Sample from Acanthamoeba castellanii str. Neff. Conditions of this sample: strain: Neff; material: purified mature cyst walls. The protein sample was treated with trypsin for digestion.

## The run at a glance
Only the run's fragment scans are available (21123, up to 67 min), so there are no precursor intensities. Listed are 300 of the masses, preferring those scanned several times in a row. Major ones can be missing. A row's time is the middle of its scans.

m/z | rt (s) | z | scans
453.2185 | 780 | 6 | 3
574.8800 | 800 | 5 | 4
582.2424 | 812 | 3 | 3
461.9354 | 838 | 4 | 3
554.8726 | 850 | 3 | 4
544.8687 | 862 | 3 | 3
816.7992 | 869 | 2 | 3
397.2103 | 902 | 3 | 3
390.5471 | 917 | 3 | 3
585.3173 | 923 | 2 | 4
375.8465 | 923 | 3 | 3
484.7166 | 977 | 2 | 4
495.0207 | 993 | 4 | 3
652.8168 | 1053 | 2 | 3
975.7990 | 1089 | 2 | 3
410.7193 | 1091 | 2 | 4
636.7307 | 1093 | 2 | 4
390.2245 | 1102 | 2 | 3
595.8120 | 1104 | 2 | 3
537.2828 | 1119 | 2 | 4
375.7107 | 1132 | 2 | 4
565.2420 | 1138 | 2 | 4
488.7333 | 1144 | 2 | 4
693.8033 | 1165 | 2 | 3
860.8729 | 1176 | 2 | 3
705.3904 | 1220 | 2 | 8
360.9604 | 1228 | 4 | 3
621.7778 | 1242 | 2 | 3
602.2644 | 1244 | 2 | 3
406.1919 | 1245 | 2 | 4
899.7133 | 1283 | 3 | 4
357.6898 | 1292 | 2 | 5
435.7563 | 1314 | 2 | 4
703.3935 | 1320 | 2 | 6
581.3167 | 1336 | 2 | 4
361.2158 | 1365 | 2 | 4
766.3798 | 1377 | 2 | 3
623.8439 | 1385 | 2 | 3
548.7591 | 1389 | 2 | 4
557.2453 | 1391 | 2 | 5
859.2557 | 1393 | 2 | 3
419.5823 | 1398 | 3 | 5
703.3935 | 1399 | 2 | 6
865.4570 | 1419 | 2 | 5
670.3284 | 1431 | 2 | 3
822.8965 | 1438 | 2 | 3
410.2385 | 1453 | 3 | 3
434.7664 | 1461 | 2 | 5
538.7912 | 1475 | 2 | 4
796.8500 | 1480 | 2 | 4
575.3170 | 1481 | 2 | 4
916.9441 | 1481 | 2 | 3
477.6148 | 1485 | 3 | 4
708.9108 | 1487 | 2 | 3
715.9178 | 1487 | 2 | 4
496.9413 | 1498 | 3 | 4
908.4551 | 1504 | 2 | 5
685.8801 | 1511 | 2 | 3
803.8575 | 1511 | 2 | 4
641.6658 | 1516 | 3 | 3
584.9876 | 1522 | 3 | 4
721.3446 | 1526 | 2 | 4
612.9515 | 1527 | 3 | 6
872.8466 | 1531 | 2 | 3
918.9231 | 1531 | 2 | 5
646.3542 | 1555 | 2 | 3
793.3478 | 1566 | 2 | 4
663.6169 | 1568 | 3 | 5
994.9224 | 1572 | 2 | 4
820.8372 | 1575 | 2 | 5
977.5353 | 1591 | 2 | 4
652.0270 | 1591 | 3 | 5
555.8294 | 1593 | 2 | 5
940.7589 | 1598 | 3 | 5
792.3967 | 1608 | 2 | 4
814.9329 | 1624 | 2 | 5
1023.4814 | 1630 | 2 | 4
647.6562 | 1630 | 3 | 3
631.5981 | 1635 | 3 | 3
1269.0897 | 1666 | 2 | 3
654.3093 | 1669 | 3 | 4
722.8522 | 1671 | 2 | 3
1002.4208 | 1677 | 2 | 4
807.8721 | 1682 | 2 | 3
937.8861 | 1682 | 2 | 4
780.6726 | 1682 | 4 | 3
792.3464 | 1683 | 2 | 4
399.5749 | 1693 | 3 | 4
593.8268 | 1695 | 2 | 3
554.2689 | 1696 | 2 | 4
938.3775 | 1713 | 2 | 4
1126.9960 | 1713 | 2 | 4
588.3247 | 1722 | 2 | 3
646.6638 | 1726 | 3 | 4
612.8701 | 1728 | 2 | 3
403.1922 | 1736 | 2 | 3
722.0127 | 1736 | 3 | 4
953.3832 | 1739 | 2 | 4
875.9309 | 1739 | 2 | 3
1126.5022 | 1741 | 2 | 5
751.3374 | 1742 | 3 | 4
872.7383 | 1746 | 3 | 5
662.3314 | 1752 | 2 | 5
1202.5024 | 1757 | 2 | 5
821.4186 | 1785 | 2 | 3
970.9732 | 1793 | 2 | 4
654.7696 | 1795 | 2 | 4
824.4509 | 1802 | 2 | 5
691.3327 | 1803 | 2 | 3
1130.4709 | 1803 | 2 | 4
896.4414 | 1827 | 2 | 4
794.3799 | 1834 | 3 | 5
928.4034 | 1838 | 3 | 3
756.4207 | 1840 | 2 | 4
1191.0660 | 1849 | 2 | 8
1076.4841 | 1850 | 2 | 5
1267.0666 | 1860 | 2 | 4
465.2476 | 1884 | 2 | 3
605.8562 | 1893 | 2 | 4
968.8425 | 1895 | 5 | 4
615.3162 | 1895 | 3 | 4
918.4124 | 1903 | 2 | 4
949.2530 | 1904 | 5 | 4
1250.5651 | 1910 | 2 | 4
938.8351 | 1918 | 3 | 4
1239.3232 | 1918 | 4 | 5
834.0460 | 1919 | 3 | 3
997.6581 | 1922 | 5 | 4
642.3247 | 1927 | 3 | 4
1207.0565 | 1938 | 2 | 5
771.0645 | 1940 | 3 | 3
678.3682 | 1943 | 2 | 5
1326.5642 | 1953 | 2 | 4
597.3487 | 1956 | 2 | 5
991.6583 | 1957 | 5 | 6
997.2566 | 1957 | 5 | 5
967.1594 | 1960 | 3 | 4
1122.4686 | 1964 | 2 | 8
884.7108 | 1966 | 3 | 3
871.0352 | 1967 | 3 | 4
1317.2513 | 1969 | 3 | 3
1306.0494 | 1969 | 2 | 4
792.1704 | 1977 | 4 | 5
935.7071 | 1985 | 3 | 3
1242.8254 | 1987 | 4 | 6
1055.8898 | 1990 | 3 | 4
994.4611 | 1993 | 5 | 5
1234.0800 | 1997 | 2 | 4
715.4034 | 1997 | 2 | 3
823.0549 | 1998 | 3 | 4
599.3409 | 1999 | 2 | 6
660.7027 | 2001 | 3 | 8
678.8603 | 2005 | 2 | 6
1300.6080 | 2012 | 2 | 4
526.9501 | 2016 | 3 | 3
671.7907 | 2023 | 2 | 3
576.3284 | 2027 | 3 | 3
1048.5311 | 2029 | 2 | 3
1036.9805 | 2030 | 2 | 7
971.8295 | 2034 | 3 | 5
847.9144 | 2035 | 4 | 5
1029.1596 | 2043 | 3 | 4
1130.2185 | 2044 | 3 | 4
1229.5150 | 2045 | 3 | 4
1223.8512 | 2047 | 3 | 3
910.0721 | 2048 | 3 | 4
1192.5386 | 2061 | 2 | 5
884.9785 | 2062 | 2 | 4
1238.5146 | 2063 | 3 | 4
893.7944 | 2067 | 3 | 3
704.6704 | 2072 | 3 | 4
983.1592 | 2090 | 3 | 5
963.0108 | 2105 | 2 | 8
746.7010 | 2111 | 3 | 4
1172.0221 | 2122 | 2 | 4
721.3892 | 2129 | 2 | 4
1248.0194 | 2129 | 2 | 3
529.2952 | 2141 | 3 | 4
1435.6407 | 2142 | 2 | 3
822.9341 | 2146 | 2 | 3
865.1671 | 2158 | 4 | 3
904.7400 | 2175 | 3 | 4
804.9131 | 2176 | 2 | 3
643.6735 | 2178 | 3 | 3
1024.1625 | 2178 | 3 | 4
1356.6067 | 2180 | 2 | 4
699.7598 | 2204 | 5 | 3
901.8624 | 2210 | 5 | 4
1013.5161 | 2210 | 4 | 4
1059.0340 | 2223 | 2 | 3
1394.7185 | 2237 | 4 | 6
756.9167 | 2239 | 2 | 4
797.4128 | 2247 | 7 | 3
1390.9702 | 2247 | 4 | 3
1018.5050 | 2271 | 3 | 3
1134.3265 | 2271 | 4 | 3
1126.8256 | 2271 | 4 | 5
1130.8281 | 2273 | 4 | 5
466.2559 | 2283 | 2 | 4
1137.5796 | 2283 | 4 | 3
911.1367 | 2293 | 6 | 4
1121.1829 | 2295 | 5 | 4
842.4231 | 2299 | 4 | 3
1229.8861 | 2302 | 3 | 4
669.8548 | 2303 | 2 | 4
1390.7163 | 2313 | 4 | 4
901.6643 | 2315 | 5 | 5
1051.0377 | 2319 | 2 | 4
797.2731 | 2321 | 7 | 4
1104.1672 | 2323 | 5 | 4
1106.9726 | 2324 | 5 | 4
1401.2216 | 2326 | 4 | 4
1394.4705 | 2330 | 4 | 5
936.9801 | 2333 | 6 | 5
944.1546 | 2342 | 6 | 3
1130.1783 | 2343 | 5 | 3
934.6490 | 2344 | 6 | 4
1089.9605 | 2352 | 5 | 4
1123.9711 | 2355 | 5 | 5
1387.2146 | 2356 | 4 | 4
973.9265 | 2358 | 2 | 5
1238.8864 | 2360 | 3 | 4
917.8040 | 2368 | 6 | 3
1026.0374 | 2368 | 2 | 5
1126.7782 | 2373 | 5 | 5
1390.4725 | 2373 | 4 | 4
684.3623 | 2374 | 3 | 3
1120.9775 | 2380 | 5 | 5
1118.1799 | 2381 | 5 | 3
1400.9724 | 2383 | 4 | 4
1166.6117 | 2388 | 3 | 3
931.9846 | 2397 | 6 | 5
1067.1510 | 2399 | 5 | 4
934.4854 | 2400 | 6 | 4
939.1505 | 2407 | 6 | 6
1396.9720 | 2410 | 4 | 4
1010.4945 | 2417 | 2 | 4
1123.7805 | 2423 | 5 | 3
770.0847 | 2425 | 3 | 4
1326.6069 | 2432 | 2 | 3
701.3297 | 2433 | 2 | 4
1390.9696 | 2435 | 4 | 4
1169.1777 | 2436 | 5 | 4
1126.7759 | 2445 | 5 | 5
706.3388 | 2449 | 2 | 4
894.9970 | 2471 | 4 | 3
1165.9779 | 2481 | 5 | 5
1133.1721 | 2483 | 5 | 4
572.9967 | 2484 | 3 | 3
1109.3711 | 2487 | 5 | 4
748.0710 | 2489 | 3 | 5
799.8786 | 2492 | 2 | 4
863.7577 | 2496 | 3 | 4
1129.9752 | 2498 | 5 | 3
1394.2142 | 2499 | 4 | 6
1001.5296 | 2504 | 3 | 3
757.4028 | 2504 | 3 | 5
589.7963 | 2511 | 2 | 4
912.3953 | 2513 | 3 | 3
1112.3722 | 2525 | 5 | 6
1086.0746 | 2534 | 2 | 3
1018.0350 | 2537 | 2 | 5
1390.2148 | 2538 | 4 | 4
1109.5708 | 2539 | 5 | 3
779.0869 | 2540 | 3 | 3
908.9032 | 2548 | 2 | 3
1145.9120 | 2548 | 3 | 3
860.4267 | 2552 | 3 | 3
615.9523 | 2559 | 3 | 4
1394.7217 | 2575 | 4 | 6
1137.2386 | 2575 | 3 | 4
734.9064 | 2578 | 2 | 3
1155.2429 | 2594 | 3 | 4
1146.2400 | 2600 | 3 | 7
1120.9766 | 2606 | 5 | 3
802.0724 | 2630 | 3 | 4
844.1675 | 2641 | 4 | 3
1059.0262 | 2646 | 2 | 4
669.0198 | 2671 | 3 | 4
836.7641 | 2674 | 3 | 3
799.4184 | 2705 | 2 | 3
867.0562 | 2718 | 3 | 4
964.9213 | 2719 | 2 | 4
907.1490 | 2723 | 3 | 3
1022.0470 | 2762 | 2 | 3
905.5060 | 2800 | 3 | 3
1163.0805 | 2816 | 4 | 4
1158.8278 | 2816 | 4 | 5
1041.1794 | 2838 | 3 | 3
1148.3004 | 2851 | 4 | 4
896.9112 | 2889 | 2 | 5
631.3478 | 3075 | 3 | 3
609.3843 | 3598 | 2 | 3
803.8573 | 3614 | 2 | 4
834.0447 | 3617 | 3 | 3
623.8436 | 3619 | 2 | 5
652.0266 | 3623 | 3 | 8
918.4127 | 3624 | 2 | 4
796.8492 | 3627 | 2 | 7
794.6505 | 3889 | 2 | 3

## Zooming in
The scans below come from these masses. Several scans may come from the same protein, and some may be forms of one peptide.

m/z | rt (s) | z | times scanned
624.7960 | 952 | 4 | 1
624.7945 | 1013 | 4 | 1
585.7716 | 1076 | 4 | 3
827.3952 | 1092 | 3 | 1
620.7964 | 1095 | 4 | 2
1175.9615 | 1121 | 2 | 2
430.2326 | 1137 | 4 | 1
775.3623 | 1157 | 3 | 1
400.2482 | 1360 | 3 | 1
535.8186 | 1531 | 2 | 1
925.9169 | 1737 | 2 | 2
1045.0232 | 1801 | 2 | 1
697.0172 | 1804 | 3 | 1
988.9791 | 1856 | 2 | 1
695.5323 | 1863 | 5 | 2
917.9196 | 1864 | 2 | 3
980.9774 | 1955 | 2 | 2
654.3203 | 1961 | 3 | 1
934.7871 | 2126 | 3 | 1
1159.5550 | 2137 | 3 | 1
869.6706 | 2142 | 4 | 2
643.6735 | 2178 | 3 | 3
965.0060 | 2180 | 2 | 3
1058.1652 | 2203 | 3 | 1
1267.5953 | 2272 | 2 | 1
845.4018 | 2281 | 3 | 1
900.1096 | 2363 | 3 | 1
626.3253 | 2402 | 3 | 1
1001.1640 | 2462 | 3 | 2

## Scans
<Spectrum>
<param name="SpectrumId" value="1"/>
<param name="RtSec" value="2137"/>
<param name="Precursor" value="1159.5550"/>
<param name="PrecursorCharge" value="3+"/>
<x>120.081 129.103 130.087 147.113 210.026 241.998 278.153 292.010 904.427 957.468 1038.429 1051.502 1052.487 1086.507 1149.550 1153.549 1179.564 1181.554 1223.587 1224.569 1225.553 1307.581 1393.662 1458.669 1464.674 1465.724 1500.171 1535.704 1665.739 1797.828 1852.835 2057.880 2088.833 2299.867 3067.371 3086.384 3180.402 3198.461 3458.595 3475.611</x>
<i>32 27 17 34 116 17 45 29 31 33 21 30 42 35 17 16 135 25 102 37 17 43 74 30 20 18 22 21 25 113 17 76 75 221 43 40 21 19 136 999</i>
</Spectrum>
Possible identities:
1. FRC(+57.02)PETLFQPSFLGMEAAGIHETTYNSIMK isolated at M+1: 0.85
What each peak is: imm F (120.081) | y1-H2O (129.103) | y1-NH3 (130.087) | y1 (147.113) | y2 (278.153) | b7 (904.427) | y8 (957.468) | b8 (1051.502) | y9 (1086.507) | prec-NH3+++ (1153.549) | b9 (1179.564) | y10 (1223.587) | y12 (1393.662) | y17 (1852.835) | b27-H2O (3067.371) | b28 (3198.461)

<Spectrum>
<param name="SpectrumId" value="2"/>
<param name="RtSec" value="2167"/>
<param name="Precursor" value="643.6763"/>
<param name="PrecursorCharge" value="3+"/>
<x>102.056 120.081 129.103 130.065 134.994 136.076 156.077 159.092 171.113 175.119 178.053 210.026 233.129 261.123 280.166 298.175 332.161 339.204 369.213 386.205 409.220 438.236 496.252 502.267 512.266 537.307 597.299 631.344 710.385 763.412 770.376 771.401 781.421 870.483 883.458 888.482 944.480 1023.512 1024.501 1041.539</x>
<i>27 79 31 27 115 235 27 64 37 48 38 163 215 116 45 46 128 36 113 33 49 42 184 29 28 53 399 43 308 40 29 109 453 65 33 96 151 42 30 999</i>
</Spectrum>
Possible identities:
1. IGYPTVASVPYALTSSFR: 0.99
What each peak is: imm F (120.081) | imm Y (136.076) | b2 (171.113) | y1 (175.119) | int YP-CO (233.129) | int YP (261.123) | int PTV-H2O (280.166) | int PTV (298.175) | int PYA (332.161) | int PTVA (369.213) | y3 (409.220) | y4 (496.252) | y9-H2O++ (512.266) | y5 (597.299) | b6 (631.344) | y6 (710.385) | y7-H2O (763.412) | b8-H2O (771.401) | y7 (781.421) | b9 (888.482) | y8 (944.480) | y9 (1041.539)

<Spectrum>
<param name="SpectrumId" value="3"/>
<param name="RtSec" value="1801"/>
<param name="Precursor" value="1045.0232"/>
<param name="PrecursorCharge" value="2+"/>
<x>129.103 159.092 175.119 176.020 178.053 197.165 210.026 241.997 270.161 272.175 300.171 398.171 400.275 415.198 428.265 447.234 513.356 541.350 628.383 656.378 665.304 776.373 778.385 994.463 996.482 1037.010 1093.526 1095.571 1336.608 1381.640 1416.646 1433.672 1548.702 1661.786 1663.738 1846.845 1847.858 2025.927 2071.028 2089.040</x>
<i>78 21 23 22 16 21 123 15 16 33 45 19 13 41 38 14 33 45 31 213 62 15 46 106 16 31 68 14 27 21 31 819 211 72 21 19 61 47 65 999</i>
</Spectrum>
Possible identities:
1. KIWLDPNEVSEISMANSR: 0.99
What each peak is: imm W (159.092) | y1 (175.119) | int IW-CO (272.175) | int IW (300.171) | a3 (400.275) | int WLD (415.198) | b3 (428.265) | y4 (447.234) | a4 (513.356) | b4 (541.350) | a5 (628.383) | b5 (656.378) | y6 (665.304) | y7 (778.385) | y9 (994.463) | y10 (1093.526) | b9 (1095.571) | y12 (1336.608) | y13-NH3 (1416.646) | y13 (1433.672) | y14 (1548.702) | y15 (1661.786) | y16 (1847.858) | prec (2089.040)

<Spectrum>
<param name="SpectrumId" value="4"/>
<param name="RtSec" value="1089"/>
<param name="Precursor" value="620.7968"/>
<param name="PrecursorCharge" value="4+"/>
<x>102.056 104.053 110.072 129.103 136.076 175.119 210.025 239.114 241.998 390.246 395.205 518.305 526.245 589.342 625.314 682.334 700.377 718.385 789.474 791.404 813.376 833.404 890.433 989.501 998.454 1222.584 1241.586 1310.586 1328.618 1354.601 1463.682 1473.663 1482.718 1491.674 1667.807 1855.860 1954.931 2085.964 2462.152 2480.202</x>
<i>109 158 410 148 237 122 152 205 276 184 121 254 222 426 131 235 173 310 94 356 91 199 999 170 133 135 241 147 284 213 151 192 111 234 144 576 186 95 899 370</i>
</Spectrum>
Possible identities:
1. HTGVMVGMGQKDSYVGDEAQSKR: 0.99
What each peak is: imm E (102.056) | imm M (104.053) | imm H (110.072) | imm Y (136.076) | y1 (175.119) | b2 (239.114) | y3 (390.246) | b4 (395.205) | y4 (518.305) | b5 (526.245) | y5 (589.342) | b6 (625.314) | b7 (682.334) | y6-H2O (700.377) | y6 (718.385) | b8 (813.376) | y7 (833.404) | y8 (890.433) | y9 (989.501) | b10 (998.454) | b12 (1241.586) | b13 (1328.618) | a14 (1463.682) | b14-H2O (1473.663) | y13 (1482.718) | b14 (1491.674) | y15 (1667.807) | y17 (1855.860) | y18 (1954.931) | y19 (2085.964)

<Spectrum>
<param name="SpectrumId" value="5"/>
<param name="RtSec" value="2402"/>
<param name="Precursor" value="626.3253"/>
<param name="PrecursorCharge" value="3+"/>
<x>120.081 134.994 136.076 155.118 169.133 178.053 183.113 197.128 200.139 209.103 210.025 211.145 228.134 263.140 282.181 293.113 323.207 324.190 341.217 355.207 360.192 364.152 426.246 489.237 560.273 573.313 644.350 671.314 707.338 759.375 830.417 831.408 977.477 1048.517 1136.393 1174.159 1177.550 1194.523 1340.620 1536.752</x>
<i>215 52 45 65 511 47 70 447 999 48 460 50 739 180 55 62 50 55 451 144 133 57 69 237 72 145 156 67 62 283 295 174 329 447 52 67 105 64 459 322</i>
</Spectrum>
Possible identities:
1. NLIPVYEAFADAFAHAK: 0.75
What each peak is: imm F (120.081) | imm Y (136.076) | int PV-CO (169.133) | int PV (197.128) | a2 (200.139) | int AH (209.103) | int IP (211.145) | b2 (228.134) | int VY (263.140) | int YE (293.113) | b3-H2O (323.207) | b3-NH3 (324.190) | b3 (341.217) | y3 (355.207) | int PVY (360.192) | int YEA (364.152) | y4 (426.246) | y9++ (489.237) | int PVYEA (560.273) | y5 (573.313) | y6 (644.350) | int PVYEAF (707.338) | y7 (759.375) | y8 (830.417) | y9 (977.477) | y10 (1048.517) | y11 (1177.550) | y12 (1340.620) | y14 (1536.752)

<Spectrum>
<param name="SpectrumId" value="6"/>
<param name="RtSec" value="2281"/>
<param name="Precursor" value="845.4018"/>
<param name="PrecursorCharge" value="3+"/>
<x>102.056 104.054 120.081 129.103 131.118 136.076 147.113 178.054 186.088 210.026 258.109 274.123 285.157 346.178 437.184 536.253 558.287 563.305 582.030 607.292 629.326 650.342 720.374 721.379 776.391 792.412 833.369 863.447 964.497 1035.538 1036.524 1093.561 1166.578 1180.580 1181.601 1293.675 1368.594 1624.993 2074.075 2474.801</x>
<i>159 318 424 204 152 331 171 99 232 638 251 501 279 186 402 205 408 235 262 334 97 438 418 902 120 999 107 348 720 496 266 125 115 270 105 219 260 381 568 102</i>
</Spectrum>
Possible identities:
1. LC(+57.02)YVALDFEQEMATAAASSSLEK: 0.99
What each peak is: imm E (102.056) | imm M (104.054) | imm F (120.081) | y1-H2O (129.103) | imm Y (136.076) | y1 (147.113) | int EQ (258.109) | b2 (274.123) | b3 (437.184) | b4 (536.253) | y5 (563.305) | b5 (607.292) | y6 (650.342) | b6 (720.374) | y7 (721.379) | y8 (792.412) | y9 (863.447) | y10 (964.497) | y11 (1035.538) | y12 (1166.578)

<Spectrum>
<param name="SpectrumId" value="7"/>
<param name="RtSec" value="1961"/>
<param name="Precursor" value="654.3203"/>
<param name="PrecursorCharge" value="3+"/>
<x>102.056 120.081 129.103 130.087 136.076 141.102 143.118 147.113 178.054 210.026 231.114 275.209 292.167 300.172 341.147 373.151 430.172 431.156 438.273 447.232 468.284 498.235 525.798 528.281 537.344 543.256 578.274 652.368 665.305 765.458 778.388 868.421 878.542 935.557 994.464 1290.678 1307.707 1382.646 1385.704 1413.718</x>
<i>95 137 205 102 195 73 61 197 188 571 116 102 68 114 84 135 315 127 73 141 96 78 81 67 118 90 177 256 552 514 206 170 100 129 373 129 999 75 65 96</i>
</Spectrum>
Compared with scan 3, the neutral mass is about 128.09 Da lighter. Recurring here: that scan's y4, y6, y7 and y9. Shifted by that mass: that scan's b3 to 300.172 (b2 here), b5 to 528.281 (b4 here).
Possible identities:
1. IWLDPNEVSEISMANSR: 0.99
What each peak is: imm E (102.056) | b2 (300.172) | int PNE (341.147) | y4 (447.232) | b4 (528.281) | y5 (578.274) | y6 (665.305) | y7 (778.388) | b7 (868.421) | y9 (994.464)

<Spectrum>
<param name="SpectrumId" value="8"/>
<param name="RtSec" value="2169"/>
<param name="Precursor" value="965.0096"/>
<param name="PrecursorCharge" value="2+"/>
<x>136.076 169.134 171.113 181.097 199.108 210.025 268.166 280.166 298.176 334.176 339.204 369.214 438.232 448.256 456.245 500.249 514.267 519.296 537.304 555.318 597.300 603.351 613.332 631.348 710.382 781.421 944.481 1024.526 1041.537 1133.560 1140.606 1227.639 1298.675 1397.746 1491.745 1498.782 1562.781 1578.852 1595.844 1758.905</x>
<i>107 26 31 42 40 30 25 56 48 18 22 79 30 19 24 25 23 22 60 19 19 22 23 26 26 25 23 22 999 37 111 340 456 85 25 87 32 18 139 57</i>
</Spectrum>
Same neutral mass as scan 2, in a different charge state and at about the same time. The peaks in common include scan 2's b2, b6, y5, y6, y7, y8 and y9.
Possible identities:
1. IGYPTVASVPYALTSSFR: 0.99
What each peak is: imm Y (136.076) | b2 (171.113) | int PT-H2O (181.097) | int PT (199.108) | int PTV-H2O (280.166) | int PTV (298.176) | b3 (334.176) | int PTVA (369.214) | int PTVAS (456.245) | b5-H2O (514.267) | int PTVASV (555.318) | y5 (597.300) | a6 (603.351) | b6-H2O (613.332) | b6 (631.348) | y6 (710.382) | y7 (781.421) | y8 (944.481) | y9 (1041.537) | y10 (1140.606) | y11 (1227.639) | y12 (1298.675) | y13 (1397.746) | y14 (1498.782) | y15 (1595.844) | y16 (1758.905)

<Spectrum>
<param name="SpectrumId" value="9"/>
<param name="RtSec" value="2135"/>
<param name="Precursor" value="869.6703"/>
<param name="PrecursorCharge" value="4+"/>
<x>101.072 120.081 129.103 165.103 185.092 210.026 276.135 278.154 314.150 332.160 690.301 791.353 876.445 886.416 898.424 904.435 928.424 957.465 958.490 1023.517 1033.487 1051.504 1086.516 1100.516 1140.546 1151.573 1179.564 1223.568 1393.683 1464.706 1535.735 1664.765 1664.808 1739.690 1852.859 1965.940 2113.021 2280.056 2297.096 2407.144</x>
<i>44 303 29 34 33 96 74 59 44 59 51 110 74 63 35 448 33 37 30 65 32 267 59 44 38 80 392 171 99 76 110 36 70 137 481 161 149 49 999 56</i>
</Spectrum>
Possible identities:
1. FRC(+57.02)PETLFQPSFLGMEAAGIHETTYNSIMK: 0.99
What each peak is: imm Q (101.072) | imm F (120.081) | y1-H2O (129.103) | int PS (185.092) | int FQ (276.135) | y2 (278.154) | int PSF-H2O (314.150) | int PSF (332.160) | b5 (690.301) | b6 (791.353) | a7 (876.445) | b7-H2O (886.416) | y16++ (898.424) | b7 (904.435) | y8 (957.465) | b8-H2O (1033.487) | b8 (1051.504) | y9 (1086.516) | y20++ (1100.516) | y21-NH3++ (1140.546) | a9 (1151.573) | b9 (1179.564) | y10 (1223.568) | y12 (1393.683) | y13 (1464.706) | y14 (1535.735) | y15 (1664.808) | y17 (1852.859) | y18 (1965.940) | y19 (2113.021) | y21-NH3 (2280.056) | y21 (2297.096) | y22-H2O (2407.144)

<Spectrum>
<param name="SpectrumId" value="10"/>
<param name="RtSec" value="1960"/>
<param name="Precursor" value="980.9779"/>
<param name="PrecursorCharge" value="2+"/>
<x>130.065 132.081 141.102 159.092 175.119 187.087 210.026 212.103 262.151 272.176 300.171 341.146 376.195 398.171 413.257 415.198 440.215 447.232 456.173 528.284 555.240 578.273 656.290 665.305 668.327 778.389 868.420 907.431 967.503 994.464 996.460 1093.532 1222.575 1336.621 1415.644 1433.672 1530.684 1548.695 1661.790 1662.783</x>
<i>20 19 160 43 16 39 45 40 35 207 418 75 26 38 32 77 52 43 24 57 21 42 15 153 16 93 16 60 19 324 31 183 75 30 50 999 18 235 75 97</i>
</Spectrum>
Same neutral mass as scan 7, at another charge and at about the same time. The peaks in common include scan 7's b2, b4, b7, y4, y5, y6, y7 and y9.
Possible identities:
1. IWLDPNEVSEISMANSR: 0.99
What each peak is: imm W (159.092) | y1 (175.119) | int PN (212.103) | y2 (262.151) | a2 (272.176) | b2 (300.171) | int PNE (341.146) | y3 (376.195) | b3 (413.257) | int WLD (415.198) | int LDPN (440.215) | y4 (447.232) | int DPNE (456.173) | b4 (528.284) | y5 (578.273) | int PNEVSE (656.290) | y6 (665.305) | y7 (778.389) | b7 (868.420) | y8 (907.431) | y9 (994.464) | y10 (1093.532) | y11 (1222.575) | y12 (1336.621) | y13 (1433.672) | y14-H2O (1530.684) | y14 (1548.695) | y15 (1661.790) | y15 isotope (1662.783)

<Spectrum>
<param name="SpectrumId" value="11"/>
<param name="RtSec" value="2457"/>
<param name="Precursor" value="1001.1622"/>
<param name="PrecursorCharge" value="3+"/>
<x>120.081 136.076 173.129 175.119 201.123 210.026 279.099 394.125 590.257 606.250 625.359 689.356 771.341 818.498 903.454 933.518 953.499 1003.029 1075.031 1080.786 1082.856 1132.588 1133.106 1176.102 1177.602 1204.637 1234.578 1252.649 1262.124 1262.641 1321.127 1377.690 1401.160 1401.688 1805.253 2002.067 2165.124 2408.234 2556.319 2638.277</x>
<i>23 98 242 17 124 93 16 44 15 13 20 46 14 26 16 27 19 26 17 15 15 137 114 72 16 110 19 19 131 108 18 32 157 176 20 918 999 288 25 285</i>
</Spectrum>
Possible identities:
1. TVYDDGSVYPVSLLDITDDDIINRFR: 0.90
What each peak is: imm F (120.081) | imm Y (136.076) | a2 (173.129) | y1 (175.119) | b2 (201.123) | int YDD (394.125) | y11++ (689.356) | y6 (818.498) | y15++ (903.454) | y7 (933.518) | y19++ (1132.588) | y20++ (1176.102) | y21++ (1204.637) | y22++ (1262.124) | y11 (1377.690) | y24++ (1401.160) | y17 (2002.067) | y18 (2165.124) | y21 (2408.234) | y23 (2638.277)

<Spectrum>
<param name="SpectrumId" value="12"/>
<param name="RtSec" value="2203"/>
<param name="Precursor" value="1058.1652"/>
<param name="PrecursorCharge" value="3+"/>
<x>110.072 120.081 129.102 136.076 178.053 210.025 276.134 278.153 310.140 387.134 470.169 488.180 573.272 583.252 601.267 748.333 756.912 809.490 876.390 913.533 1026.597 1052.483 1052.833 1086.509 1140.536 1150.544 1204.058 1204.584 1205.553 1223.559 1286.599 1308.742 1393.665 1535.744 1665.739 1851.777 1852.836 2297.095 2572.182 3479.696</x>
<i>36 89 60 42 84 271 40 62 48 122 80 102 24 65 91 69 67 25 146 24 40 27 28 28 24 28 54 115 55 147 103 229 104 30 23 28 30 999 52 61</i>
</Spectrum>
Relative to scan 9, this peptide measures about 303.18 Da lighter. The peaks in common include scan 9's y2, y9, y10, y12, y14, y17 and y21. Moved by the same mass: that scan's b6 to 488.180 (b4 here), b7 to 601.267 (b5 here), b8 to 748.333 (b6 here), b9 to 876.390 (b7 here).
Possible identities:
1. C(+57.02)PETLFQPSFLGMEAAGIHETTYNSIMK: 0.90
What each peak is: imm H (110.072) | imm F (120.081) | y1-H2O (129.102) | imm Y (136.076) | int FQ (276.134) | y2 (278.153) | b3 (387.134) | b4-H2O (470.169) | b4 (488.180) | a5 (573.272) | b5-H2O (583.252) | b5 (601.267) | b6 (748.333) | b7 (876.390) | prec-NH3+++ (1052.483) | y9 (1086.509) | y21-NH3++ (1140.536) | b21-NH3++ (1150.544) | y22-H2O++ (1204.058) | y22-NH3++ (1204.584) | y10-H2O (1205.553) | y10 (1223.559) | y23++ (1286.599) | y12 (1393.665) | y14 (1535.744) | y17 (1852.836) | y21 (2297.095) | y23 (2572.182)

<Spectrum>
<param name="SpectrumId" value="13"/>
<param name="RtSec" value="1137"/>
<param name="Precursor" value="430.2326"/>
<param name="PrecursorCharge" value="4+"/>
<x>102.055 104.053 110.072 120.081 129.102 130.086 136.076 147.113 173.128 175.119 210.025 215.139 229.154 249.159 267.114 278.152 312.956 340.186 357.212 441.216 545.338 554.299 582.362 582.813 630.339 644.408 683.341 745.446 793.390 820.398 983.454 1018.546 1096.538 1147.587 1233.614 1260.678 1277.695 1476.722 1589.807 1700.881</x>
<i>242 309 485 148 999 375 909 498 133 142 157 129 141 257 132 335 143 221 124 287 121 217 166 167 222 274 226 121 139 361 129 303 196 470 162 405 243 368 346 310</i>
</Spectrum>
Possible identities:
1. KIDKHLYHELYMK: 0.99
What each peak is: imm E (102.055) | imm M (104.053) | imm H (110.072) | y1-H2O (129.102) | y1-NH3 (130.086) | imm Y (136.076) | y1 (147.113) | y2 (278.152) | b3-NH3 (340.186) | b3 (357.212) | y3 (441.216) | y4 (554.299) | b9++ (582.813) | b10-H2O++ (630.339) | y5 (683.341) | y6 (820.398) | y7 (983.454) | b8-NH3 (1018.546) | y8 (1096.538) | b9-NH3 (1147.587) | y9 (1233.614) | b10-NH3 (1260.678) | b10 (1277.695) | y11 (1476.722) | y12 (1589.807)

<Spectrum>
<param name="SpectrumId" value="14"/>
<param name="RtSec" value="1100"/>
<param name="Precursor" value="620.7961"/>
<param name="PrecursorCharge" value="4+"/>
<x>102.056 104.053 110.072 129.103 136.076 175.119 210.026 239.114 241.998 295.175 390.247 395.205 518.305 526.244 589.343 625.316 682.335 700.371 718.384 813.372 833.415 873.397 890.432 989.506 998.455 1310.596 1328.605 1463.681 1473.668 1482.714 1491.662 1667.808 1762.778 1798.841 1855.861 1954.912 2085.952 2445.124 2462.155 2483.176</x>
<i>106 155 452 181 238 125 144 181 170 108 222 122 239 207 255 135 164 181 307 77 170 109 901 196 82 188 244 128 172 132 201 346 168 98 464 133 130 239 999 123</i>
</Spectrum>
Same precursor as scan 4 and at about the same time. Recurring here: that scan's y7, y8, y9, y13, y15, y17, y18 and y19.
Possible identities:
1. HTGVMVGMGQKDSYVGDEAQSKR: 0.99
What each peak is: imm E (102.056) | imm M (104.053) | imm H (110.072) | imm Y (136.076) | y1 (175.119) | b2 (239.114) | y5++ (295.175) | y3 (390.247) | b4 (395.205) | y4 (518.305) | b5 (526.244) | y5 (589.343) | b6 (625.316) | b7 (682.335) | y6-H2O (700.371) | y6 (718.384) | b8 (813.372) | y7 (833.415) | y8-NH3 (873.397) | y8 (890.432) | y9 (989.506) | b10 (998.455) | b13-H2O (1310.596) | b13 (1328.605) | a14 (1463.681) | b14-H2O (1473.668) | y13 (1482.714) | b14 (1491.662) | y15 (1667.808) | b17 (1762.778) | y16 (1798.841) | y17 (1855.861) | y18 (1954.912) | y19 (2085.952)

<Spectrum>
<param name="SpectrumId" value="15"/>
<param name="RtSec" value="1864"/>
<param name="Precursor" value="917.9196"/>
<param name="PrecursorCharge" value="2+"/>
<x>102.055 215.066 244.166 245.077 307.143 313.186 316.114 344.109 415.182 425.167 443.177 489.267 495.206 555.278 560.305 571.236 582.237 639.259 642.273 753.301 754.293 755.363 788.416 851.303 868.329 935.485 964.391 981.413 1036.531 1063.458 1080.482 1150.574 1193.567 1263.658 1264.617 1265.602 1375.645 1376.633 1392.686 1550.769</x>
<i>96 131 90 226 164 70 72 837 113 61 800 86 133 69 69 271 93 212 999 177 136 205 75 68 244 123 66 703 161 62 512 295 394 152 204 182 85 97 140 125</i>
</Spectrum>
Possible identities:
1. (+42.01)-GDEVQALVIDNGSGMC(+57.02)K: 0.99
What each peak is: imm E (102.055) | b2 (215.066) | int DE (245.077) | y2 (307.143) | int QAL (313.186) | a3 (316.114) | b3 (344.109) | a4 (415.182) | b4-H2O (425.167) | b4 (443.177) | y4 (495.206) | b5 (571.236) | y5 (582.237) | y6 (639.259) | b6 (642.273) | y7 (753.301) | b7 (755.363) | y8-NH3 (851.303) | y8 (868.329) | y9-NH3 (964.391) | y9 (981.413) | y10-NH3 (1063.458) | y10 (1080.482) | y11 (1193.567) | y13-NH3 (1375.645)
Probably mixed in: ATLGTELNTFDLAGSTPK (2+), giving y2 (244.166) | y5 (489.267) | y6 (560.305) | y8 (788.416) | y9 (935.485) | y10 (1036.531) | y11 (1150.574) | y12 (1263.658) | y15 (1550.769)

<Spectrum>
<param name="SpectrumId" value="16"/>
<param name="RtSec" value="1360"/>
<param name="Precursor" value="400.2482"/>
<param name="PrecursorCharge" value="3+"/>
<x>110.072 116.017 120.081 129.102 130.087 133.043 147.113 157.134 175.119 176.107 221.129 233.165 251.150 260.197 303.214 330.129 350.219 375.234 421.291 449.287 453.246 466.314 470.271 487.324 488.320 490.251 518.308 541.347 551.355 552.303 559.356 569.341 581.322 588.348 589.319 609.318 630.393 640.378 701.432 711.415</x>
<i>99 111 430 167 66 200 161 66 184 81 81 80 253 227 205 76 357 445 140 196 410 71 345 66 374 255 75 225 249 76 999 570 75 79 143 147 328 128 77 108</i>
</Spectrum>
Possible identities:
1. KGVANVAAISLR: 0.99
What each peak is: y1 (175.119) | y3 (375.234) | b5-NH3 (453.246) | b5 (470.271) | y4 (488.320) | y5-H2O (541.347) | y5 (559.356) | b6 (569.341) | y6 (630.393) | b7 (640.378) | b8 (711.415)
Probably mixed in: LHVVC(+57.02)VDDLK (3+), giving y1 (147.113) | b2 (251.150) | y2 (260.197) | b3 (350.219) | b4 (449.287) | y4 (490.251) | y5 (589.319) | b5 (609.318)

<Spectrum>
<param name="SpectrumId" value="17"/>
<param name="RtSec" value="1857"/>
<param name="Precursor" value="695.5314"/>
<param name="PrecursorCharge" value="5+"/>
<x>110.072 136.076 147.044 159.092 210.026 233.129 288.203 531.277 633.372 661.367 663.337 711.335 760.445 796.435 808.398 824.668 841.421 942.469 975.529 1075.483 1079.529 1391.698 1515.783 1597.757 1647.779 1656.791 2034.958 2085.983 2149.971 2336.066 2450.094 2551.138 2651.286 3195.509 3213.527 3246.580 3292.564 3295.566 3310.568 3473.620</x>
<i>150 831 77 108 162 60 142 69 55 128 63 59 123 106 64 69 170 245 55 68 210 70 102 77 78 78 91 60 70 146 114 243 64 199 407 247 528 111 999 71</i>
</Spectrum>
Possible identities:
1. YPIE(+14.02)HGIVTNWDDM(+15.99)EKIWHHTFYNELR: 0.35
What each peak is: imm H (110.072) | imm Y (136.076) | imm W (159.092) | a2 (233.129) | y2 (288.203) | int PIE(+14.02)HGI (661.367) | y6 (841.421) | y7 (942.469) | y16++ (1075.483) | y8 (1079.529) | y15 (2034.958) | y16-CH4SO (2085.983) | y16 (2149.971) | y17 (2336.066) | y18 (2450.094) | y19 (2551.138) | y25-H2O (3195.509) | y25 (3213.527) | y26-CH4SO (3246.580) | y26-H2O (3292.564) | y26 (3310.568) | prec (3473.620)

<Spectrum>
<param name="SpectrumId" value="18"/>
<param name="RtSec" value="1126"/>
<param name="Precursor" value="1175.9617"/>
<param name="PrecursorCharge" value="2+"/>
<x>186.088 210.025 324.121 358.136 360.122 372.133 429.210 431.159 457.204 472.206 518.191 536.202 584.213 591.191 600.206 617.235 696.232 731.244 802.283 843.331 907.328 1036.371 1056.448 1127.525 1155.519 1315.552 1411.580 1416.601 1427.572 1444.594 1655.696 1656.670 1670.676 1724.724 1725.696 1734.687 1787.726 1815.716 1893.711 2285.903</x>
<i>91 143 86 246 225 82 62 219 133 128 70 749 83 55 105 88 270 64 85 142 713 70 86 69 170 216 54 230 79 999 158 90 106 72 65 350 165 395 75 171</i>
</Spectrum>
Possible identities: none found

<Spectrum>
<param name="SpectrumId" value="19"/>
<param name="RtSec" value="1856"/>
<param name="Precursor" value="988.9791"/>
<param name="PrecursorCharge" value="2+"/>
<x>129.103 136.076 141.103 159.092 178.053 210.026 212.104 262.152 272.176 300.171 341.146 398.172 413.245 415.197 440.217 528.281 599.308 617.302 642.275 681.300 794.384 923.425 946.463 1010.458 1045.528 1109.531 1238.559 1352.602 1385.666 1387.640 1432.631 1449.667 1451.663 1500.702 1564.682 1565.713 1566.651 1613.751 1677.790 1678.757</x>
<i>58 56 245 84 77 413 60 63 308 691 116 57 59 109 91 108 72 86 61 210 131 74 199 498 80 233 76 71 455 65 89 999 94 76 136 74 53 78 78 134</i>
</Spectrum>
Against scan 10, this peptide measures about 16.00 Da heavier. Recurring here: scan 10's b2, b4 and y2. Moved by the same mass: scan 10's y6 to 681.300, y7 to 794.384, y8 to 923.425, y9 to 1010.458, y10 to 1109.531.
Possible identities:
1. IWLDPNEVSEISM(+15.99)ANSR: 0.90
What each peak is: imm W (159.092) | int PN (212.104) | y2 (262.152) | a2 (272.176) | b2 (300.171) | int PNE (341.146) | int WLD (415.197) | int LDPN (440.217) | b4 (528.281) | y6-CH4SO (617.302) | y6 (681.300) | y7 (794.384) | y8 (923.425) | y9-CH4SO (946.463) | y9 (1010.458) | y10-CH4SO (1045.528) | y10 (1109.531) | y11 (1238.559) | y12 (1352.602) | y13-CH4SO (1385.666) | y13-NH3 (1432.631) | y13 (1449.667) | y14-CH4SO (1500.702) | y14 (1564.682) | y15 (1677.790)

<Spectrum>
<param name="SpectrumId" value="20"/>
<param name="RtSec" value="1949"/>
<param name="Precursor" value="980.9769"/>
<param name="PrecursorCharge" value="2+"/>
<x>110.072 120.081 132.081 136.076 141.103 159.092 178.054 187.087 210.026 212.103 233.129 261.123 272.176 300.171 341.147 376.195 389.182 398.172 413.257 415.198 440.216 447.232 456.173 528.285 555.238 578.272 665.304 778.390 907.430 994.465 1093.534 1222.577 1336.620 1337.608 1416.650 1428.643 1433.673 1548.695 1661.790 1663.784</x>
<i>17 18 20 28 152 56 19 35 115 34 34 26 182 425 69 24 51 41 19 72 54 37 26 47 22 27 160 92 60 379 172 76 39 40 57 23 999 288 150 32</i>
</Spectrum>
Same neutral mass as scan 7, at another charge and at about the same time. Shared peaks include that scan's b2, b4, y4, y5, y6, y7 and y9.
Possible identities:
1. IWLDPNEVSEISMANSR: 0.99
What each peak is: imm W (159.092) | int PN (212.103) | a2 (272.176) | b2 (300.171) | int PNE (341.147) | y3 (376.195) | b3 (413.257) | int WLD (415.198) | int LDPN (440.216) | y4 (447.232) | int DPNE (456.173) | b4 (528.285) | y5 (578.272) | y6 (665.304) | y7 (778.390) | y8 (907.430) | y9 (994.465) | y10 (1093.534) | y11 (1222.577) | y12 (1336.620) | y13-NH3 (1416.650) | y13 (1433.673) | y14 (1548.695) | y15 (1661.790)

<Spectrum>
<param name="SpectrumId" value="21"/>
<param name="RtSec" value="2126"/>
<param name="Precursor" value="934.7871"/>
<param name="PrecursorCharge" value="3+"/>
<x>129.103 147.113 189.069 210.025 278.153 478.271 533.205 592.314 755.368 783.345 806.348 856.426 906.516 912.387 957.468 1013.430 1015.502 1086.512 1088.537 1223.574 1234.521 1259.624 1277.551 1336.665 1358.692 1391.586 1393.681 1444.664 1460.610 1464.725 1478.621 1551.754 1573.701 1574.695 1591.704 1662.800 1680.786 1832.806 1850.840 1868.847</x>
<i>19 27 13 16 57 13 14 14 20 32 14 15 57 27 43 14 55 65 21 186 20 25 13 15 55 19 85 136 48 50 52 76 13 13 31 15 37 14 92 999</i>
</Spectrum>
Compared with scan 12, the neutral mass is about 370.13 Da lighter. Recurring here: that scan's y2, y9, y10 and y12.
Possible identities:
1. TLFQPSFLGM(+15.99)EAAGIHETTYNSIMK: 0.98
What each peak is: y1-H2O (129.103) | y1 (147.113) | y2 (278.153) | y4 (478.271) | y5 (592.314) | y6 (755.368) | y7 (856.426) | y8 (957.468) | b19-H2O++ (1015.502) | y9 (1086.512) | y10 (1223.574) | y11 (1336.665) | y12 (1393.681) | y13 (1464.725) | y17-H2O (1850.840) | y17 (1868.847)

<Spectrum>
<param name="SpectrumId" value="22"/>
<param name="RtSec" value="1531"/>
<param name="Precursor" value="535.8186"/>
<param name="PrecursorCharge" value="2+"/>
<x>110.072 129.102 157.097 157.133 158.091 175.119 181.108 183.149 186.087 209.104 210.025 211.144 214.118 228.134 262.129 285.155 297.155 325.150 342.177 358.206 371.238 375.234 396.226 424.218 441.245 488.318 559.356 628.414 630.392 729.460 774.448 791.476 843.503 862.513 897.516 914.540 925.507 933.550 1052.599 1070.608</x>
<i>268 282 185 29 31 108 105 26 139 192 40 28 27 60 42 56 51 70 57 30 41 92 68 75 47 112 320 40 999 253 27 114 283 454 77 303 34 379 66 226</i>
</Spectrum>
Against scan 16, this peptide measures about 128.10 Da lighter. Shared peaks include that scan's y1, y3, y4, y5 and y6. Moved by the same mass: that scan's b5 to 342.177 (b4 here), b6 to 441.245 (b5 here).
Possible identities:
1. GVANVAAISLR: 0.99
What each peak is: a2 (129.102) | b2 (157.097) | y1-NH3 (158.091) | y1 (175.119) | int AN (186.087) | int NV (214.118) | b3 (228.134) | int VAN (285.155) | b4-NH3 (325.150) | b4 (342.177) | y3-NH3 (358.206) | y3 (375.234) | b5-NH3 (424.218) | b5 (441.245) | y4 (488.318) | y5 (559.356) | y6 (630.392) | y7 (729.460) | y8 (843.503) | y9-NH3 (897.516) | y9 (914.540)
Probably mixed in: HAAYLNLLR (2+), giving b2 (209.104) | y5 (628.414) | y6 (791.476) | y7 (862.513) | y8 (933.550)

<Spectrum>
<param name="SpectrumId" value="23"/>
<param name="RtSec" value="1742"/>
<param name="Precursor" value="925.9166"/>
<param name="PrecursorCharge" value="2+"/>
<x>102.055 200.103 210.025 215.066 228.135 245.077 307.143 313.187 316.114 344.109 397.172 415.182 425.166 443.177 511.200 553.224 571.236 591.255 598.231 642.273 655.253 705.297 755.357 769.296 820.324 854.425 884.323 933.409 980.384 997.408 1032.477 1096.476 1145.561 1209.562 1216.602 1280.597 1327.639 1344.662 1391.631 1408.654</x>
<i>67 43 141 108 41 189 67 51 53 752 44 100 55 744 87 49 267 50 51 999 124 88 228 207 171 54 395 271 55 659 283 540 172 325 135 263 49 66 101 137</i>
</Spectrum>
Relative to scan 15, the neutral mass is about 15.99 Da heavier. Shared peaks include scan 15's b2, b3, b4, b5, b6, b7 and y2. Shifted by that mass: scan 15's y4 to 511.200, y5 to 598.231, y6 to 655.253, y7 to 769.296, y8 to 884.323.
Possible identities:
1. (+42.01)-GDEVQALVIDNGSGM(+15.99)C(+57.02)K: 0.99
What each peak is: imm E (102.055) | int QA (200.103) | b2 (215.066) | int VQ (228.135) | int DE (245.077) | y2 (307.143) | int QAL (313.187) | a3 (316.114) | b3 (344.109) | a4 (415.182) | b4-H2O (425.166) | b4 (443.177) | y4 (511.200) | b5-H2O (553.224) | b5 (571.236) | y6-CH4SO (591.255) | y5 (598.231) | b6 (642.273) | y6 (655.253) | y7-CH4SO (705.297) | b7 (755.357) | y7 (769.296) | y8-CH4SO (820.324) | b8 (854.425) | y8 (884.323) | y9-CH4SO (933.409) | y9-NH3 (980.384) | y9 (997.408) | y10-CH4SO (1032.477) | y10 (1096.476) | y11-CH4SO (1145.561) | y11 (1209.562) | y12-CH4SO (1216.602) | y12 (1280.597) | y13-CH4SO (1344.662) | y13-NH3 (1391.631) | y13 (1408.654)

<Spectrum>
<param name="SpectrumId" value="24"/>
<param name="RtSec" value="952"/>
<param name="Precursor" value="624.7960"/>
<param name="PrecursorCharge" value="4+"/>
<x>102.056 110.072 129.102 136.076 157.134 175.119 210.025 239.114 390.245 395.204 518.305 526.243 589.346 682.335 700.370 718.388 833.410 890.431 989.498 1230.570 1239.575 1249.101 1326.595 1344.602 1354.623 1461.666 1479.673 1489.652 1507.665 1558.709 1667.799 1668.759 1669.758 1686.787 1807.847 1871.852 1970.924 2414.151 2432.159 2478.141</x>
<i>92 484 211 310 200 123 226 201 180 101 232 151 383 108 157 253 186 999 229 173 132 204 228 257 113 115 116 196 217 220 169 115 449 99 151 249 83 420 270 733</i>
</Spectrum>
Against scan 4, this peptide measures about 16.00 Da heavier. Recurring here: scan 4's y3, y4, y5, y6, y7, y8, y9 and y15. Shifted by that mass: scan 4's b13 to 1344.602, b14 to 1507.665, y17 to 1871.852, y18 to 1970.924.
Possible identities:
1. HTGVMVGM(+15.99)GQKDSYVGDEAQSKR: 0.99
What each peak is: imm E (102.056) | imm H (110.072) | imm Y (136.076) | y1 (175.119) | b2 (239.114) | y3 (390.245) | b4 (395.204) | y4 (518.305) | b5 (526.243) | y5 (589.346) | b7 (682.335) | y6-H2O (700.370) | y6 (718.388) | y7 (833.410) | y8 (890.431) | y9 (989.498) | b13-H2O (1326.595) | b13 (1344.602) | y12 (1354.623) | a14 (1479.673) | b14-H2O (1489.652) | b14 (1507.665) | y15 (1667.799) | y17-CH4SO (1807.847) | y17 (1871.852) | y18 (1970.924)

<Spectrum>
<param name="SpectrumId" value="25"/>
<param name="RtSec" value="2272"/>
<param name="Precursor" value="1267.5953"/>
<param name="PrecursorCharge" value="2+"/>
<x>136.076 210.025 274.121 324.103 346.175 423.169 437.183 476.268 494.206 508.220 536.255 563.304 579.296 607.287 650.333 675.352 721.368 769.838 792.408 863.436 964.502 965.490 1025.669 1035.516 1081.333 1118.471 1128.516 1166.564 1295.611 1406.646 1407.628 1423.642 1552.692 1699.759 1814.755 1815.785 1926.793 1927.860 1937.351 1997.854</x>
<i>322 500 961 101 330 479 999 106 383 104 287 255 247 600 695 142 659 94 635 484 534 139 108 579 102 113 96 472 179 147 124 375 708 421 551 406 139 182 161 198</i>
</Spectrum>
Same neutral mass as scan 6, in a different charge state and at about the same time. Shared peaks include scan 6's y5, y6, y7, y8, y9, y10, y11 and y12.
Possible identities:
1. LC(+57.02)YVALDFEQEMATAAASSSLEK: 0.99
What each peak is: imm Y (136.076) | b2 (274.121) | int C(+57.02)YV (423.169) | b3 (437.183) | y4 (476.268) | int C(+57.02)YVA (494.206) | b4 (536.255) | y5 (563.304) | a5 (579.296) | b5 (607.287) | y6 (650.333) | y7 (721.368) | y8 (792.408) | y9 (863.436) | y10 (964.502) | y11 (1035.516) | y12 (1166.564) | y13 (1295.611) | y14-NH3 (1406.646) | y14 (1423.642) | y15 (1552.692) | y16 (1699.759) | y18 (1927.860)

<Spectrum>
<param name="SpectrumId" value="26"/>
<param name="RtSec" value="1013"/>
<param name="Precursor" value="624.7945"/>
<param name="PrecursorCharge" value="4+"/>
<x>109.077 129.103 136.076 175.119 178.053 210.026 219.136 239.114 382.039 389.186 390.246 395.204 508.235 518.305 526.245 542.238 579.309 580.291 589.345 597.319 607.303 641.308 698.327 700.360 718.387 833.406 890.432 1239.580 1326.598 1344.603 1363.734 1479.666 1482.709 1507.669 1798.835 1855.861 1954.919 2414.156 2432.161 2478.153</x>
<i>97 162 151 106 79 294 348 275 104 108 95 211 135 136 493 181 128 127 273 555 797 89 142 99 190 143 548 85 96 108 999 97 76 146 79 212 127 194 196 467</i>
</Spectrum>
The same precursor as scan 24. A modification may sit on another residue here, which would move the fragments between the two sites. Shared peaks include scan 24's b14, y1, y3, y4, y5, y6, y7 and y8.
Possible identities:
1. HTGVM(+15.99)VGMGQKDSYVGDEAQSKR: 0.90
2. HTGVMVGM(+15.99)GQKDSYVGDEAQSKR: 0.05
What each peak is for the first candidate: imm Y (136.076) | y1 (175.119) | b2 (239.114) | y3 (390.246) | b4 (395.204) | y4 (518.305) | b5 (542.238) | y5 (589.345) | b6 (641.308) | b7 (698.327) | y6 (718.387) | y7 (833.406) | y8 (890.432) | b13-H2O (1326.598) | b13 (1344.603) | a14 (1479.666) | y13 (1482.709) | b14 (1507.669) | y16 (1798.835) | y17 (1855.861) | y18 (1954.919)

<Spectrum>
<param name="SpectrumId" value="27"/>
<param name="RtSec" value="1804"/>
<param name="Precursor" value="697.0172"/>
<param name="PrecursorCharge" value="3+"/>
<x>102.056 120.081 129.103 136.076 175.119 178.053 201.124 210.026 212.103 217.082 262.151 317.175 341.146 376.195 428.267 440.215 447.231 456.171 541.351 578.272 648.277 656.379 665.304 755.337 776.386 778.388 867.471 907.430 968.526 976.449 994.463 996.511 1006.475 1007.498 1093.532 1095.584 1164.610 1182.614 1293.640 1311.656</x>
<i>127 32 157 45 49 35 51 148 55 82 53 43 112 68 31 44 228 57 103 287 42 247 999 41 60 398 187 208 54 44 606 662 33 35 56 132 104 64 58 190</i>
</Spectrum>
Same neutral mass as scan 3, in a different charge state and at about the same time. The peaks in common include that scan's b5, b9, y1, y4, y6, y7, y9 and y10.
Possible identities:
1. KIWLDPNEVSEISMANSR: 0.99
What each peak is: imm E (102.056) | y1 (175.119) | int IS (201.124) | int PN (212.103) | int SE (217.082) | y2 (262.151) | int PNE (341.146) | y3 (376.195) | b3 (428.267) | int LDPN (440.215) | y4 (447.231) | int DPNE (456.171) | b4 (541.351) | y5 (578.272) | y6-NH3 (648.277) | b5 (656.379) | y6 (665.304) | y7 (778.388) | b7 (867.471) | y8 (907.430) | a8 (968.526) | y9-H2O (976.449) | y9 (994.463) | b8 (996.511) | y10 (1093.532) | b9 (1095.584) | b10-H2O (1164.610) | b10 (1182.614) | b11-H2O (1293.640) | b11 (1311.656)

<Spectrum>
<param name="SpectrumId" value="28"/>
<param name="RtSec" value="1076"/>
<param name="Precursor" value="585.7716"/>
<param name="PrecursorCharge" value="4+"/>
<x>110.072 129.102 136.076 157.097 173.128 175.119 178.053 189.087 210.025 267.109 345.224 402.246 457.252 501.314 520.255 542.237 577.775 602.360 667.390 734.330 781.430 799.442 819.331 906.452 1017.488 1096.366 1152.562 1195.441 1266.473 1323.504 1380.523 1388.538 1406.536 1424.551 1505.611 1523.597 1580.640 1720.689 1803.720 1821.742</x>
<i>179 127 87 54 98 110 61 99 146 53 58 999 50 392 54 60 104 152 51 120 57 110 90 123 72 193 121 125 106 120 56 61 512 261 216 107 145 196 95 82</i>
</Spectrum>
Possible identities:
1. HTGVM(+15.99)VGMGQKDSYVGDEAQSK: 0.55
2. DTDC(+57.02)NGHGTHVAGTVGGTTVGVAR isolated at M+1: 0.15
What each peak is for the first candidate: imm H (110.072) | y1-H2O (129.102) | imm Y (136.076) | b5 (542.237) | y7 (734.330)

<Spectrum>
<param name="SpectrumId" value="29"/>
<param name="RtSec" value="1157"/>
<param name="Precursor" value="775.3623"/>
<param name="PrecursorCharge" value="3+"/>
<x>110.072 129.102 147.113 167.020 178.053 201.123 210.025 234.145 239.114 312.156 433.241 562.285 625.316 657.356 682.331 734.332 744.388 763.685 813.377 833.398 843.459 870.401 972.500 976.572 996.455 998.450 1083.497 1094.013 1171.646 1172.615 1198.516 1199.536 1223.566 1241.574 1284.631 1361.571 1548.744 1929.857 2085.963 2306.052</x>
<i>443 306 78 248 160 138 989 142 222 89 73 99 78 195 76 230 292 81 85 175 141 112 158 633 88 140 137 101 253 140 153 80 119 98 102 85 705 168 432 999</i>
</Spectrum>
Relative to scan 14, this peptide measures about 156.09 Da lighter. Shared peaks include that scan's b2, b6, b7, b8 and b10. Moved by the same mass: scan 14's y6 to 562.285 (y5 here), y8 to 734.332 (y7 here), y9 to 833.398 (y8 here), y19 to 1929.857 (y18 here).
Possible identities:
1. HTGVMVGMGQKDSYVGDEAQSK: 0.99
What each peak is: imm H (110.072) | y1-H2O (129.102) | y1 (147.113) | y2 (234.145) | b2 (239.114) | y4 (433.241) | y5 (562.285) | b6 (625.316) | b7 (682.331) | y7 (734.332) | b8 (813.377) | y8 (833.398) | b9 (870.401) | y9 (996.455) | b10 (998.450) | y10 (1083.497) | y21++ (1094.013) | y11 (1198.516) | b12-H2O (1223.566) | b12 (1241.574) | y18 (1929.857) | y20 (2085.963)

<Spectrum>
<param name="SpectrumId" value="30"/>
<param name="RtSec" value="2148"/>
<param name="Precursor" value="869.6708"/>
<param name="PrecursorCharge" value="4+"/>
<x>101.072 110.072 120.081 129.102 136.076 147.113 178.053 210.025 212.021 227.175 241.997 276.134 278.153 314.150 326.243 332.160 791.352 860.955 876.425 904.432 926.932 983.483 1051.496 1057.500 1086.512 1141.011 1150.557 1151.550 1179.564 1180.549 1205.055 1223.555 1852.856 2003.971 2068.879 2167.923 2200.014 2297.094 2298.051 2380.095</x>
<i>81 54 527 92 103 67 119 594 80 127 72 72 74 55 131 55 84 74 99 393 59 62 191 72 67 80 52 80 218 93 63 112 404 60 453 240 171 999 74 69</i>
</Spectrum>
Same precursor as scan 9 and at about the same time. The peaks in common include that scan's b7, b8, b9, y2, y9, y10, y17 and y21.
Possible identities:
1. FRC(+57.02)PETLFQPSFLGMEAAGIHETTYNSIMK: 0.90
What each peak is: imm Q (101.072) | imm H (110.072) | imm F (120.081) | y1-H2O (129.102) | imm Y (136.076) | y1 (147.113) | int FQ (276.134) | y2 (278.153) | int PSF-H2O (314.150) | int PSF (332.160) | b6 (791.352) | b7 (904.432) | y17++ (926.932) | y18++ (983.483) | b8 (1051.496) | y9 (1086.512) | b9 (1179.564) | y10 (1223.555) | y17 (1852.856) | y20 (2200.014) | y21 (2297.094)

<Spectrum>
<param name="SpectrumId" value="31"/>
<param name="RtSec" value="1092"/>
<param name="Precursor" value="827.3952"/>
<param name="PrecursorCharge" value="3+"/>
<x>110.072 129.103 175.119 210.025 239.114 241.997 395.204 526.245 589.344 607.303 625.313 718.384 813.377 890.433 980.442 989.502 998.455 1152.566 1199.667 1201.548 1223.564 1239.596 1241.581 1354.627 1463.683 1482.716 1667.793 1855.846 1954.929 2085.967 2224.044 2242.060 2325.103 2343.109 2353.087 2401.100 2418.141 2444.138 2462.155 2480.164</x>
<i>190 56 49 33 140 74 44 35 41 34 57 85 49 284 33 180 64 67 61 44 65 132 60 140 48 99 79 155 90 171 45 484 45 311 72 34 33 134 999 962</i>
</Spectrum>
Same neutral mass as scan 4, in a different charge state and at about the same time. Recurring here: scan 4's y6, y8, y9, y13, y15, y17, y18 and y19.
Possible identities:
1. HTGVMVGMGQKDSYVGDEAQSKR: 0.99
What each peak is: imm H (110.072) | y1 (175.119) | b2 (239.114) | b4 (395.204) | b5 (526.245) | y5 (589.344) | b6-H2O (607.303) | b6 (625.313) | y6 (718.384) | b8 (813.377) | y8 (890.433) | b10-H2O (980.442) | y9 (989.502) | b10 (998.455) | y10 (1152.566) | b12-H2O (1223.564) | y11 (1239.596) | b12 (1241.581) | y12 (1354.627) | y13 (1482.716) | y15 (1667.793) | y17 (1855.846) | y18 (1954.929) | y19 (2085.967) | y21-H2O (2224.044) | y21 (2242.060) | y22-H2O (2325.103) | y22 (2343.109) | prec (2480.164)

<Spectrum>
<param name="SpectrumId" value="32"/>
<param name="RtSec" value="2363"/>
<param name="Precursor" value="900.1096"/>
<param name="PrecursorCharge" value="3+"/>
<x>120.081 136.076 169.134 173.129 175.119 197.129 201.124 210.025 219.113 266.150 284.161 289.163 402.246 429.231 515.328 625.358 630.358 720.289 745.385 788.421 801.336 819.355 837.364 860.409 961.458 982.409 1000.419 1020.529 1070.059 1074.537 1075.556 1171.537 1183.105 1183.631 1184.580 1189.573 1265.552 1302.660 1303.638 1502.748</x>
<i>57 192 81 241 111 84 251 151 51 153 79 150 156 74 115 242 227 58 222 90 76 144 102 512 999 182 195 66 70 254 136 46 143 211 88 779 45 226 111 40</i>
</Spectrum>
Against scan 11, this peptide measures about 303.16 Da lighter. The peaks in common include scan 11's b2 and y1. Moved by the same mass: that scan's y6 to 515.328 (y4 here), y7 to 630.358 (y5 here), y11 to 1074.537 (y9 here).
Possible identities:
1. TVYDDGSVYPVSLLDITDDDIINR: 0.99
What each peak is: imm Y (136.076) | int PV-CO (169.134) | a2 (173.129) | y1 (175.119) | int PV (197.129) | b2 (201.124) | int PVS-H2O (266.150) | int PVS (284.161) | y2 (289.163) | y3 (402.246) | y4 (515.328) | int PVSLLD (625.358) | y5 (630.358) | b7-H2O (720.289) | y6 (745.385) | b8-H2O (819.355) | b8 (837.364) | y7 (860.409) | y8 (961.458) | b9-H2O (982.409) | b9 (1000.419) | y9 (1074.537) | y10 (1189.573) | y11 (1302.660)

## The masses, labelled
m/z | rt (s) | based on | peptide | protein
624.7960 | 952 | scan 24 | HTGVMVGM(+15.99)GQKDSYVGDEAQSKR | Actin-1, putative (L8HCZ7)
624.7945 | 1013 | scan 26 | HTGVM(+15.99)VGMGQKDSYVGDEAQSKR (site uncertain) | Actin-1, putative (L8HCZ7)
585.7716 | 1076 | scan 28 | HTGVM(+15.99)VGMGQKDSYVGDEAQSK (uncertain) | Actin-1, putative (L8HCZ7), if the peptide is right
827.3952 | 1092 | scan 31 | HTGVMVGMGQKDSYVGDEAQSKR | Actin-1, putative (L8HCZ7)
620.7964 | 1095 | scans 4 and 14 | HTGVMVGMGQKDSYVGDEAQSKR | Actin-1, putative (L8HCZ7)
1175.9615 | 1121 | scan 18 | unknown | -
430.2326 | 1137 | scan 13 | KIDKHLYHELYMK | Ribosomal protein L19 (L8HJG1)
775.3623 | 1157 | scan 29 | HTGVMVGMGQKDSYVGDEAQSK | Actin-1, putative (L8HCZ7)
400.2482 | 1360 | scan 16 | KGVANVAAISLR | Ribosomal protein L10, putative (L8GPQ3)
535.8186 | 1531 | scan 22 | GVANVAAISLR | Ribosomal protein L10, putative (L8GPQ3)
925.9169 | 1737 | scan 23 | (+42.01)-GDEVQALVIDNGSGM(+15.99)C(+57.02)K | Actin-1, putative (L8HCZ7)
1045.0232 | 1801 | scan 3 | KIWLDPNEVSEISMANSR | Ribosomal protein L19 (L8HJG1)
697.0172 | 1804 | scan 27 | KIWLDPNEVSEISMANSR | Ribosomal protein L19 (L8HJG1)
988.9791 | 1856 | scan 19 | IWLDPNEVSEISM(+15.99)ANSR | Ribosomal protein L19 (L8HJG1)
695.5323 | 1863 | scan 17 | YPIE(+14.02)HGIVTNWDDM(+15.99)EKIWHHTFYNELR (only a guess) | Actin-1, putative (L8HCZ7), if the peptide is right
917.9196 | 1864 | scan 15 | (+42.01)-GDEVQALVIDNGSGMC(+57.02)K | Actin-1, putative (L8HCZ7)
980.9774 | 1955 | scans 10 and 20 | IWLDPNEVSEISMANSR | Ribosomal protein L19 (L8HJG1)
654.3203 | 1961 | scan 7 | IWLDPNEVSEISMANSR | Ribosomal protein L19 (L8HJG1)
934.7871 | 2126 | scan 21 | TLFQPSFLGM(+15.99)EAAGIHETTYNSIMK | a variant or close relative of Actin-1, putative (L8HCZ7)
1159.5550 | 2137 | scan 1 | FRC(+57.02)PETLFQPSFLGMEAAGIHETTYNSIMK isolated at M+1 | a variant or close relative of Actin-1, putative (L8HCZ7)
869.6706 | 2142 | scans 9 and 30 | FRC(+57.02)PETLFQPSFLGMEAAGIHETTYNSIMK | a variant or close relative of Actin-1, putative (L8HCZ7)
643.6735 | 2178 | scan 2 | IGYPTVASVPYALTSSFR | Ribosomal protein L10, putative (L8GPQ3)
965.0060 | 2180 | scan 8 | IGYPTVASVPYALTSSFR | Ribosomal protein L10, putative (L8GPQ3)
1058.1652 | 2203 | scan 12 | C(+57.02)PETLFQPSFLGMEAAGIHETTYNSIMK | a variant or close relative of Actin-1, putative (L8HCZ7)
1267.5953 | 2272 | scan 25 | LC(+57.02)YVALDFEQEMATAAASSSLEK | a variant or close relative of Actin-1, putative (L8HCZ7)
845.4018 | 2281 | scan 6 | LC(+57.02)YVALDFEQEMATAAASSSLEK | a variant or close relative of Actin-1, putative (L8HCZ7)
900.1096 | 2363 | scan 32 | TVYDDGSVYPVSLLDITDDDIINR | Ribosomal protein L10, putative (L8GPQ3)
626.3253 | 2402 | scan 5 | NLIPVYEAFADAFAHAK (uncertain) | -
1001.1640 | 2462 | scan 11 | TVYDDGSVYPVSLLDITDDDIINRFR | Ribosomal protein L10, putative (L8GPQ3)

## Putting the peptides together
- Scans 1, 4, 6, 9, 12, 14, 15, 21, 23, 24, 25, 26, 29, 30 and 31: 7 peptides of Actin-1, putative (ACA1_036280, L8HCZ7) or of its close relatives. Scans 17 and 28 may belong here too.
- Scans 2, 8, 11, 16, 22 and 32: 5 peptides of Ribosomal protein L10, putative (ACA1_271380, L8GPQ3). These scans cover residues 192-247 of its 329 residues.
- Scans 3, 7, 10, 13, 19, 20 and 27: 3 peptides of Ribosomal protein L19 (ACA1_174910, L8HJG1). These scans cover residues 21-38 and 114-126 of its 309 residues.